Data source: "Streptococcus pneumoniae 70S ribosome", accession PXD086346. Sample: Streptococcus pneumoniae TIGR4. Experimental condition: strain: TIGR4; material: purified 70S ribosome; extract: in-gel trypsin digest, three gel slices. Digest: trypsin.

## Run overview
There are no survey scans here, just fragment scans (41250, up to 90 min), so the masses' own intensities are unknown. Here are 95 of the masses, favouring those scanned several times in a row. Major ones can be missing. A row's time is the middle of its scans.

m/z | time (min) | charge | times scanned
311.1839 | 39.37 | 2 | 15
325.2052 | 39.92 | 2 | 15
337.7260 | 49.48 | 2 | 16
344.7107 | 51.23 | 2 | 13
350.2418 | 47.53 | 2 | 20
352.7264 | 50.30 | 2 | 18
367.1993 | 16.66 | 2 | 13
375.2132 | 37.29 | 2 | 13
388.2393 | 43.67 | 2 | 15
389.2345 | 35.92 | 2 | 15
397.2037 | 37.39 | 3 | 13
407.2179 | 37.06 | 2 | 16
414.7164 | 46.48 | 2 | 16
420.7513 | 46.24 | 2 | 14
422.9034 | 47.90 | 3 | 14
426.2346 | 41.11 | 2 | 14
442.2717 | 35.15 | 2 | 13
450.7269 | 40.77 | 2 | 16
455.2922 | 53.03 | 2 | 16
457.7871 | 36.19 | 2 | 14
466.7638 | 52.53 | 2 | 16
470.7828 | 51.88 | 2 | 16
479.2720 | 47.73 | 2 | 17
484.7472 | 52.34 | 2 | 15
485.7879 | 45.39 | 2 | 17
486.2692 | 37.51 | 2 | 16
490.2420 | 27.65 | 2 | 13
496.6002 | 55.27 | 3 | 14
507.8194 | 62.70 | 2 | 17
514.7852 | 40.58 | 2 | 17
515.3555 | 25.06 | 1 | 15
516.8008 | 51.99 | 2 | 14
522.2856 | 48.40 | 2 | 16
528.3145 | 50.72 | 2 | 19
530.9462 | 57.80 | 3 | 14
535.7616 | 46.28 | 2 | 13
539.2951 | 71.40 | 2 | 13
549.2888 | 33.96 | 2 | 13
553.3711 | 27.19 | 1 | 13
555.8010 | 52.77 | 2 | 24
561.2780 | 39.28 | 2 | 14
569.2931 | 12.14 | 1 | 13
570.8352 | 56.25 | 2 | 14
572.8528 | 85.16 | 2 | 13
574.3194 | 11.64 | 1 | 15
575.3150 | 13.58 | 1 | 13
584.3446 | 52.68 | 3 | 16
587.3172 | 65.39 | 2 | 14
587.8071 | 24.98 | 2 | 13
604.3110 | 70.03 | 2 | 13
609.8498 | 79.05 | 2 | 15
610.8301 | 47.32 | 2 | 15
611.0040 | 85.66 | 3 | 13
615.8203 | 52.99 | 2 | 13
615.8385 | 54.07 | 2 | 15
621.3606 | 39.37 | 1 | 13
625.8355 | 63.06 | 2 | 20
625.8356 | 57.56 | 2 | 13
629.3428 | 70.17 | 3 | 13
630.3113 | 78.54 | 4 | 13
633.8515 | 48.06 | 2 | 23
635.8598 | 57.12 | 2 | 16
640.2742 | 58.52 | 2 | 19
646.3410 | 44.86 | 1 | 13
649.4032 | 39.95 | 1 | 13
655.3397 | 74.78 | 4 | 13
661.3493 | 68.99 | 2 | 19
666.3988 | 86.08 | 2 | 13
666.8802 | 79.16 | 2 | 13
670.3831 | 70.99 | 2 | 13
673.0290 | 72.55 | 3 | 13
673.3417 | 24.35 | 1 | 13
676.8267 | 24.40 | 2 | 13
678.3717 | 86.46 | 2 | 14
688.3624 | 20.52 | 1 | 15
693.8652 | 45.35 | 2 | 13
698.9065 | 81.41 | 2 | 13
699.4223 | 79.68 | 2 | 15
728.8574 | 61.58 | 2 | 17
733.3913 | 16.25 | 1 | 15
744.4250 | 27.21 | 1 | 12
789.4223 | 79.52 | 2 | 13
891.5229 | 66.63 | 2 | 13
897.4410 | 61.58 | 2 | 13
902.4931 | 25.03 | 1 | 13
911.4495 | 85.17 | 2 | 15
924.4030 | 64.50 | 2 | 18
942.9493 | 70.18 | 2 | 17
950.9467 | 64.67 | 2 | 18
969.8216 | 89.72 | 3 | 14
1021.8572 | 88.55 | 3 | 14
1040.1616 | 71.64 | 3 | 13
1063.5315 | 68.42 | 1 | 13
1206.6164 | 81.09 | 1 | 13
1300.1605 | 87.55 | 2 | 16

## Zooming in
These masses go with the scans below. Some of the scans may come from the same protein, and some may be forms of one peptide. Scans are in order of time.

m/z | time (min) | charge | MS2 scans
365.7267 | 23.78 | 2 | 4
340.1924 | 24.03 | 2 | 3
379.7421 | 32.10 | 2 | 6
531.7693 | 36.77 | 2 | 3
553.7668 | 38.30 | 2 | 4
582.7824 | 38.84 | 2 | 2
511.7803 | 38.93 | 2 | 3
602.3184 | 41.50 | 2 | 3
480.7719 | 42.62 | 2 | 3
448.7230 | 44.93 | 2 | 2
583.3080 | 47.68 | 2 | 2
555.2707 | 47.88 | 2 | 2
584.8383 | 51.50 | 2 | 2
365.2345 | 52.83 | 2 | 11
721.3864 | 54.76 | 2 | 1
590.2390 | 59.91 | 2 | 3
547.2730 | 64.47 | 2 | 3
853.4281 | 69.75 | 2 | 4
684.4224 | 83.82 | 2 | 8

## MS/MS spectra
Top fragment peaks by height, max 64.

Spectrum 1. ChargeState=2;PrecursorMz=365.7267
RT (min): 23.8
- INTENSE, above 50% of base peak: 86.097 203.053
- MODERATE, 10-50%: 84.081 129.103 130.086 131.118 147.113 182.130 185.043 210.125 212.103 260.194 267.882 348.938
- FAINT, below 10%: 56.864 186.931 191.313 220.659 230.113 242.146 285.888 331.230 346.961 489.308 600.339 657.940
First choice: LQASALK 50% / anything else 50%
Protein: ATP-dependent Clp protease, ATP-binding subunit (SP_2194, A0A0H2USJ7), if the peptide is right
Matched peaks: 147.113 -> y_1, 260.194 -> y_2, 331.230 -> y_3, 489.308 -> y_5, 242.146 -> b_2, 129.103 -> y_1-H2O, 130.086 -> y_1-NH3, 600.339 -> y_6-NH3, 230.113 -> int ASA, 84.081 -> immonium K-NH3, 86.097 -> immonium L/I

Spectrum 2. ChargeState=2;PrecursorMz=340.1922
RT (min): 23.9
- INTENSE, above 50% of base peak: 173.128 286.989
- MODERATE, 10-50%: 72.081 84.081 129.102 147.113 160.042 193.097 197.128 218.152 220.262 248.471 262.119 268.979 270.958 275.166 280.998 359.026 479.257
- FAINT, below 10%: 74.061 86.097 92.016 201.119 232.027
First choice: TVGFGAK 95%
Protein: ATP-dependent Clp protease, ATP-binding subunit (SP_2194, A0A0H2USJ7)
Matched peaks: 147.113 -> y_1, 218.152 -> y_2, 275.166 -> y_3, 479.257 -> y_5, 129.102 -> y_1-H2O, 74.061 -> a_1, 173.128 -> a_2, 262.119 -> int GFG, 72.081 -> immonium V, 84.081 -> immonium K-NH3

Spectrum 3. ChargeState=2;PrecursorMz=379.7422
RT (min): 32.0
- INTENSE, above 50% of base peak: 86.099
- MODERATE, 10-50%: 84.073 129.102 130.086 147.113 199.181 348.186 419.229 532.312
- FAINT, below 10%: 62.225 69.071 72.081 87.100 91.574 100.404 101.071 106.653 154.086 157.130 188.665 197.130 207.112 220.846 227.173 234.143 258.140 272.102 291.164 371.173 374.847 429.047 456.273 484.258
First choice: IILAGGSK 99%
Protein: Dihydrolipoyl dehydrogenase (SP_1161, A0A0H2UQ86)
Matched peaks: 147.113 -> y_1, 234.143 -> y_2, 291.164 -> y_3, 348.186 -> y_4, 419.229 -> y_5, 532.312 -> y_6, 227.173 -> b_2, 129.102 -> y_1-H2O, 130.086 -> y_1-NH3, 258.140 -> y_6-NH3++, 199.181 -> a_2, 86.099 -> immonium L/I

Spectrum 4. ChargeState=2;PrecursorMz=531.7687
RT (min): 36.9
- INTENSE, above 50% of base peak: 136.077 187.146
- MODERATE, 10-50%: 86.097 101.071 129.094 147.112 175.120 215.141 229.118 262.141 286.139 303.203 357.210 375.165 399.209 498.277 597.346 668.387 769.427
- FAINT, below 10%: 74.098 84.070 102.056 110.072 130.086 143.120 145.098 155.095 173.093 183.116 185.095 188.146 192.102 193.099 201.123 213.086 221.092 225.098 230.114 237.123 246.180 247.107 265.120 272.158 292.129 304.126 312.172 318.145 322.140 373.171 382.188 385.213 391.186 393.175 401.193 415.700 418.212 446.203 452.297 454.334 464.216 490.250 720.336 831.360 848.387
First choice: TLQTEVEDK 99%
Protein: ATP-dependent Clp protease, ATP-binding subunit (SP_2194, A0A0H2USJ7)
Matched peaks: 147.112 -> y_1, 262.141 -> y_2, 391.186 -> y_3, 490.250 -> y_4, 720.336 -> y_6, 848.387 -> y_7, 215.141 -> b_2, 130.086 -> y_1-NH3, 373.171 -> y_3-H2O, 831.360 -> y_7-NH3, 415.700 -> y_7-H2O++, 187.146 -> a_2, 86.097 -> immonium L/I, 101.071 -> immonium Q, 102.056 -> immonium E

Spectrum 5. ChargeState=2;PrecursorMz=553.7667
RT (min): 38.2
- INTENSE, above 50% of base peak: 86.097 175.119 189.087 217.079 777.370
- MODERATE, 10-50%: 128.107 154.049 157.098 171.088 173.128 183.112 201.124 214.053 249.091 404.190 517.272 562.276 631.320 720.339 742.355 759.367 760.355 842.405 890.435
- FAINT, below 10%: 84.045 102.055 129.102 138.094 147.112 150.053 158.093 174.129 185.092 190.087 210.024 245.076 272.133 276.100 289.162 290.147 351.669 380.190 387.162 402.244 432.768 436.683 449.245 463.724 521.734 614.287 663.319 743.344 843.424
First choice: SELGGTC(cam)LNR 99%
Protein: Dihydrolipoyl dehydrogenase (SP_1161, A0A0H2UQ86)
Matched peaks: 175.119 -> y_1, 289.162 -> y_2, 402.244 -> y_3, 562.276 -> y_4, 663.319 -> y_5, 720.339 -> y_6, 777.370 -> y_7, 890.435 -> y_8, 217.079 -> b_2, 158.093 -> y_1-NH3, 272.133 -> y_2-NH3, 351.669 -> y_6-H2O++, 759.367 -> y_7-H2O, 760.355 -> y_7-NH3, 189.087 -> a_2, 84.045 -> immonium E-H2O, 86.097 -> immonium L/I, 102.055 -> immonium E

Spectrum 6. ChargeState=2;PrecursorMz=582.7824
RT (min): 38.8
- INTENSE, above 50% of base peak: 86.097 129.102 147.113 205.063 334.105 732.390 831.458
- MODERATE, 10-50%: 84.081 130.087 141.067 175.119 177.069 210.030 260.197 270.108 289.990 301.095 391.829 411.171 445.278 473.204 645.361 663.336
First choice: M(ox)GEVSAENALK 99%
Protein: Dihydrolipoyl dehydrogenase (SP_1161, A0A0H2UQ86)
Matched peaks: 147.113 -> y_1, 260.197 -> y_2, 445.278 -> y_4, 645.361 -> y_6, 732.390 -> y_7, 831.458 -> y_8, 205.063 -> b_2, 334.105 -> b_3, 129.102 -> y_1-H2O, 130.087 -> y_1-NH3, 141.067 -> b_2-CH4SO, 270.108 -> b_3-CH4SO, 177.069 -> a_2, 84.081 -> immonium K-NH3, 86.097 -> immonium L/I

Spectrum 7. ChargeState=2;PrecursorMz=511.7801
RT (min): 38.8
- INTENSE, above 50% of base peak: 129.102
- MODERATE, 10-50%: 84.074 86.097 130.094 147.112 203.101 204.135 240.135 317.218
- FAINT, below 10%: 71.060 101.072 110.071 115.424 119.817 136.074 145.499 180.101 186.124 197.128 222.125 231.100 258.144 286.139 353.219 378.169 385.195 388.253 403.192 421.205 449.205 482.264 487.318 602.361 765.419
First choice: EKYDVAIGK 99%
Protein: Dihydrolipoyl dehydrogenase (SP_1161, A0A0H2UQ86)
Matched peaks: 147.112 -> y_1, 204.135 -> y_2, 317.218 -> y_3, 388.253 -> y_4, 487.318 -> y_5, 602.361 -> y_6, 765.419 -> y_7, 258.144 -> b_2, 421.205 -> b_3, 129.102 -> y_1-H2O, 186.124 -> y_2-H2O, 240.135 -> b_2-H2O, 403.192 -> b_3-H2O, 286.139 -> int DVA, 449.205 -> int YDVA, 86.097 -> immonium L/I, 136.074 -> immonium Y

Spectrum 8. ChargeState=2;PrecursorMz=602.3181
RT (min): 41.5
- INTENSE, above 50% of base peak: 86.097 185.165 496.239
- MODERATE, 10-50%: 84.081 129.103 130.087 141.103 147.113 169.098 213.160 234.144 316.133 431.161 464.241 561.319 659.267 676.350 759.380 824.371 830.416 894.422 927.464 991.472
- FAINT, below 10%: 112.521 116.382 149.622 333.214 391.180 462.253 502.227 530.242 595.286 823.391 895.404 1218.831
First choice: IVPAM(ox)DVEVSK 99%
Protein: Dihydrolipoyl dehydrogenase (SP_1161, A0A0H2UQ86)
Matched peaks: 147.113 -> y_1, 234.144 -> y_2, 333.214 -> y_3, 462.253 -> y_4, 561.319 -> y_5, 676.350 -> y_6, 823.391 -> y_7, 894.422 -> y_8, 991.472 -> y_9, 496.239 -> y_9++, 213.160 -> b_2, 129.103 -> y_1-H2O, 130.087 -> y_1-NH3, 464.241 -> y_9-CH4SO++, 185.165 -> a_2, 141.103 -> int PA-CO, 169.098 -> int PA, 316.133 -> int PAM(ox), 431.161 -> int PAM(ox)D, 659.267 -> int PAM(ox)DVE, 84.081 -> immonium K-NH3, 86.097 -> immonium L/I

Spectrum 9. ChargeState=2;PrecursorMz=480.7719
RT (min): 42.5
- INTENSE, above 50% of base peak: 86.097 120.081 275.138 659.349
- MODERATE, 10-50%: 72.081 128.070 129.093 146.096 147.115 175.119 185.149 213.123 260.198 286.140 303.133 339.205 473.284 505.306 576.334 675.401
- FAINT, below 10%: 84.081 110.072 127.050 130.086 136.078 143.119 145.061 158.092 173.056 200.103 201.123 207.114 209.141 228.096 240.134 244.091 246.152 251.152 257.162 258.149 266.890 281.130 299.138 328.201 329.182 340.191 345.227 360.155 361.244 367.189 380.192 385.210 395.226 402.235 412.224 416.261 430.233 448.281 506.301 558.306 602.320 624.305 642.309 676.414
First choice: GDLVAGSTLK 99%
Protein: ATP-dependent Clp protease, ATP-binding subunit (SP_2194, A0A0H2USJ7)
Matched peaks: 147.115 -> y_1, 260.198 -> y_2, 361.244 -> y_3, 448.281 -> y_4, 505.306 -> y_5, 576.334 -> y_6, 675.401 -> y_7, 173.056 -> b_2, 286.140 -> b_3, 385.210 -> b_4, 130.086 -> y_1-NH3, 145.061 -> a_2, 258.149 -> a_3, 72.081 -> immonium V, 84.081 -> immonium K-NH3, 86.097 -> immonium L/I

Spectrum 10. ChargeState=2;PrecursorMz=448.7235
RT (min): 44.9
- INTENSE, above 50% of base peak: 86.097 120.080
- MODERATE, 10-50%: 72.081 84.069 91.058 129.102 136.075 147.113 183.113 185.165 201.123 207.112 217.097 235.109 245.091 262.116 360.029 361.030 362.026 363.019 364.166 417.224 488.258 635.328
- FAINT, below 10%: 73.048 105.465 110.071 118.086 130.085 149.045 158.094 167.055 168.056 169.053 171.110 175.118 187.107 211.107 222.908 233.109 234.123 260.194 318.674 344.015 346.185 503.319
First choice: FNFAANGR 99%
Protein: Dihydrolipoyl dehydrogenase (SP_1161, A0A0H2UQ86)
Matched peaks: 175.118 -> y_1, 346.185 -> y_3, 417.224 -> y_4, 488.258 -> y_5, 635.328 -> y_6, 262.116 -> b_2, 158.094 -> y_1-NH3, 245.091 -> b_2-NH3, 234.123 -> a_2, 120.080 -> immonium F

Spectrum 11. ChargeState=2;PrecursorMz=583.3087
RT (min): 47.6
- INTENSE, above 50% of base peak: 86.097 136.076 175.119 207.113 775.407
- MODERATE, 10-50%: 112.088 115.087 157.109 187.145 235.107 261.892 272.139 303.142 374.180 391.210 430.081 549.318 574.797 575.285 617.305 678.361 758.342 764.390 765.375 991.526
First choice: AYRPEFINR 99%
Protein: ATP-dependent Clp protease, ATP-binding subunit (SP_2194, A0A0H2USJ7)
Matched peaks: 175.119 -> y_1, 549.318 -> y_4, 678.361 -> y_5, 775.407 -> y_6, 235.107 -> b_2, 391.210 -> b_3, 617.305 -> b_5, 157.109 -> y_1-H2O, 272.139 -> y_2-NH3, 374.180 -> b_3-NH3, 207.113 -> a_2, 574.797 -> p-NH3++, 86.097 -> immonium L/I, 112.088 -> immonium R-NH3, 136.076 -> immonium Y

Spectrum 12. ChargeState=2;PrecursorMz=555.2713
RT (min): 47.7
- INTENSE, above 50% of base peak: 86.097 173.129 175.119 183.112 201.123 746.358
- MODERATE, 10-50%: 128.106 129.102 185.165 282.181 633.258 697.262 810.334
First choice: VTVIEM(ox)MDR 60% / VTVIEMM(ox)DR 40%
Protein: Dihydrolipoyl dehydrogenase (SP_1161, A0A0H2UQ86)
Matched peaks (first sequence): 175.119 -> y_1, 697.262 -> y_5, 810.334 -> y_6, 201.123 -> b_2, 183.112 -> b_2-H2O, 282.181 -> b_3-H2O, 173.129 -> a_2, 86.097 -> immonium L/I

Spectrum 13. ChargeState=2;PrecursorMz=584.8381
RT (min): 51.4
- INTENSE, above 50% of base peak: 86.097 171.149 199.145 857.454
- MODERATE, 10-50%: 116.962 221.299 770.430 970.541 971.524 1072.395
First choice: VVLSGGPELAAR 90%
Protein: ABC transporter, ATP-binding protein (SP_0867, A0A0H2UPG7)
Matched peaks: 770.430 -> y_8, 857.454 -> y_9, 970.541 -> y_10, 199.145 -> b_2, 171.149 -> a_2, 86.097 -> immonium L/I

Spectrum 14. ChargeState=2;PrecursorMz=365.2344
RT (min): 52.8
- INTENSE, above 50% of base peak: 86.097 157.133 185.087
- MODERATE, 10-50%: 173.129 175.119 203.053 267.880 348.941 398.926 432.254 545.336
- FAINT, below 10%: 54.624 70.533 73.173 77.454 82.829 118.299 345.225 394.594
First choice: ALLSIGR 85% / anything else 15%
Protein: Dihydrolipoyl dehydrogenase (SP_1161, A0A0H2UQ86)
Matched peaks: 175.119 -> y_1, 345.225 -> y_3, 432.254 -> y_4, 545.336 -> y_5, 157.133 -> a_2, 86.097 -> immonium L/I

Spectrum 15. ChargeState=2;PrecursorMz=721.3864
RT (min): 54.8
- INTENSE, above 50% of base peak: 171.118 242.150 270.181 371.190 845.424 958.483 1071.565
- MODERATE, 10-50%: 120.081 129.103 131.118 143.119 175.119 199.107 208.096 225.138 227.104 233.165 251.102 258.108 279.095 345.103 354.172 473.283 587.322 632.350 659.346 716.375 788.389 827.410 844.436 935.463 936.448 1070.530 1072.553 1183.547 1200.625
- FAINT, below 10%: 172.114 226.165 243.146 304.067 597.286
First choice: LQEIIEENGQLR 99%
Protein: Dihydrolipoyl dehydrogenase (SP_1161, A0A0H2UQ86)
Matched peaks: 175.119 -> y_1, 473.283 -> y_4, 587.322 -> y_5, 716.375 -> y_6, 845.424 -> y_7, 958.483 -> y_8, 1071.565 -> y_9, 1200.625 -> y_10, 242.150 -> b_2, 371.190 -> b_3, 827.410 -> y_7-H2O, 354.172 -> b_3-NH3, 258.108 -> int QE

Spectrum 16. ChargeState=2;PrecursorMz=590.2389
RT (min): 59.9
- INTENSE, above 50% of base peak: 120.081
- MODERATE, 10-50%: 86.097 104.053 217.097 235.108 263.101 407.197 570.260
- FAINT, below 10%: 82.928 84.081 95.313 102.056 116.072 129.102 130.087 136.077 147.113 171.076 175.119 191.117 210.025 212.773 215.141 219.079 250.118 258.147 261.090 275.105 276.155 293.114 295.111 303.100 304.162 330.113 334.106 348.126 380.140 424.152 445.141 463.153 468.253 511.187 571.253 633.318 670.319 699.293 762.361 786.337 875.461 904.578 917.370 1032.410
First choice: FDMSEYMEK 99%
Protein: ATP-dependent Clp protease, ATP-binding subunit (SP_2194, A0A0H2USJ7)
Matched peaks: 147.113 -> y_1, 276.155 -> y_2, 407.197 -> y_3, 570.260 -> y_4, 699.293 -> y_5, 786.337 -> y_6, 917.370 -> y_7, 1032.410 -> y_8, 263.101 -> b_2, 129.102 -> y_1-H2O, 130.087 -> y_1-NH3, 258.147 -> y_2-H2O, 235.108 -> a_2, 219.079 -> int MS, 261.090 -> int ME, 275.105 -> int EY-H2O, 293.114 -> int EY, 295.111 -> int YM, 334.106 -> int DMS, 424.152 -> int EYM, 511.187 -> int MSEY, 84.081 -> immonium K-NH3, 102.056 -> immonium E, 104.053 -> immonium M, 120.081 -> immonium F, 136.077 -> immonium Y

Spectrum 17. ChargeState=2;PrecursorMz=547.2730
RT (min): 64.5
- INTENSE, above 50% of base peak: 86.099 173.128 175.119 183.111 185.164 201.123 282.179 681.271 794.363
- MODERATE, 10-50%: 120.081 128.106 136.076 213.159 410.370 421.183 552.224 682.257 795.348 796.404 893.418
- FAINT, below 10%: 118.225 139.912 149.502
First choice: VTVIEMMDR 99%
Protein: Dihydrolipoyl dehydrogenase (SP_1161, A0A0H2UQ86)
Matched peaks: 175.119 -> y_1, 421.183 -> y_3, 552.224 -> y_4, 681.271 -> y_5, 794.363 -> y_6, 893.418 -> y_7, 201.123 -> b_2, 183.111 -> b_2-H2O, 282.179 -> b_3-H2O, 173.128 -> a_2, 185.164 -> int VI-CO, 213.159 -> int VI, 86.099 -> immonium L/I

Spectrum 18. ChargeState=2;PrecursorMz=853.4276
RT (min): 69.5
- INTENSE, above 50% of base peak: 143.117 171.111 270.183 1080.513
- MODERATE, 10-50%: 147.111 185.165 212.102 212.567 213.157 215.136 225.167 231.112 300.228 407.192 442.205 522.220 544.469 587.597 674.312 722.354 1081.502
First choice: GIVIENPNFTVDMEK 90%
Protein: Dihydrolipoyl dehydrogenase (SP_1161, A0A0H2UQ86)
Matched peaks: 147.111 -> y_1, 407.192 -> y_3, 522.220 -> y_4, 1080.513 -> y_9, 171.111 -> b_2, 270.183 -> b_3, 143.117 -> a_2, 185.165 -> int IV-CO, 212.102 -> int NP, 213.157 -> int IV, 674.312 -> int PNFTVD

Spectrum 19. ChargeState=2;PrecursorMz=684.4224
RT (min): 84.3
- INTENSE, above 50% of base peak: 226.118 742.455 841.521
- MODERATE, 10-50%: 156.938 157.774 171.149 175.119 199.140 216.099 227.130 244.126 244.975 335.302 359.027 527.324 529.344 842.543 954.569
First choice: VVNTLVGGVAGLLR 90%
Protein: Dihydrolipoyl dehydrogenase (SP_1161, A0A0H2UQ86)
Matched peaks: 175.119 -> y_1, 529.344 -> y_5, 742.455 -> y_8, 841.521 -> y_9, 199.140 -> b_2, 527.324 -> b_5, 171.149 -> a_2, 216.099 -> int NT

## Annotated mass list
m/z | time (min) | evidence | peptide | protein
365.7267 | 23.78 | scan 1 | LQASALK (only a guess) | ATP-dependent Clp protease, ATP-binding subunit (A0A0H2USJ7), if the peptide is right
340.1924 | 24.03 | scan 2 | TVGFGAK | ATP-dependent Clp protease, ATP-binding subunit (A0A0H2USJ7)
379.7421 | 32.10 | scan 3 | IILAGGSK | Dihydrolipoyl dehydrogenase (A0A0H2UQ86)
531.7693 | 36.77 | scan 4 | TLQTEVEDK | ATP-dependent Clp protease, ATP-binding subunit (A0A0H2USJ7)
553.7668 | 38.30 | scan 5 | SELGGTC(cam)LNR | Dihydrolipoyl dehydrogenase (A0A0H2UQ86)
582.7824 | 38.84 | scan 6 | M(ox)GEVSAENALK | Dihydrolipoyl dehydrogenase (A0A0H2UQ86)
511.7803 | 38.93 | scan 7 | EKYDVAIGK | Dihydrolipoyl dehydrogenase (A0A0H2UQ86)
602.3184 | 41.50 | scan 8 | IVPAM(ox)DVEVSK | Dihydrolipoyl dehydrogenase (A0A0H2UQ86)
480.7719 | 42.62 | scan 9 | GDLVAGSTLK | ATP-dependent Clp protease, ATP-binding subunit (A0A0H2USJ7)
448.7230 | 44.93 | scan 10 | FNFAANGR | Dihydrolipoyl dehydrogenase (A0A0H2UQ86)
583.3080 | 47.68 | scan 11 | AYRPEFINR | ATP-dependent Clp protease, ATP-binding subunit (A0A0H2USJ7)
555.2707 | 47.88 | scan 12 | VTVIEM(ox)MDR (site uncertain) | Dihydrolipoyl dehydrogenase (A0A0H2UQ86)
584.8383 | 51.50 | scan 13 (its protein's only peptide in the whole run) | VVLSGGPELAAR | ABC transporter, ATP-binding protein (A0A0H2UPG7) (rests on one peptide)
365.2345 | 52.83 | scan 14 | ALLSIGR | Dihydrolipoyl dehydrogenase (A0A0H2UQ86)
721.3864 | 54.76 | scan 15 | LQEIIEENGQLR | Dihydrolipoyl dehydrogenase (A0A0H2UQ86)
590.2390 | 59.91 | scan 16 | FDMSEYMEK | ATP-dependent Clp protease, ATP-binding subunit (A0A0H2USJ7)
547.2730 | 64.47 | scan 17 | VTVIEMMDR | Dihydrolipoyl dehydrogenase (A0A0H2UQ86)
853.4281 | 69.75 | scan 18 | GIVIENPNFTVDMEK | Dihydrolipoyl dehydrogenase (A0A0H2UQ86)
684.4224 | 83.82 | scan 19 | VVNTLVGGVAGLLR | Dihydrolipoyl dehydrogenase (A0A0H2UQ86)

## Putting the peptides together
- Scans 2, 4, 9, 11 and 16: 5 peptides of ATP-dependent Clp protease, ATP-binding subunit (SP_2194, A0A0H2USJ7). These scans cover residues 576-584, 674-680, 700-708, 772-780 and 788-797 of its 810 residues. Scan 1 may belong here too.
- Scans 3, 5, 6, 7, 8, 10, 12, 14, 15, 17, 18 and 19: 11 peptides of Dihydrolipoyl dehydrogenase (SP_1161, A0A0H2UQ86). These scans cover residues 143-152, 177-191, 199-212, 244-251, 304-323, 342-353, 367-373, 424-434 and 467-483 of its 567 residues.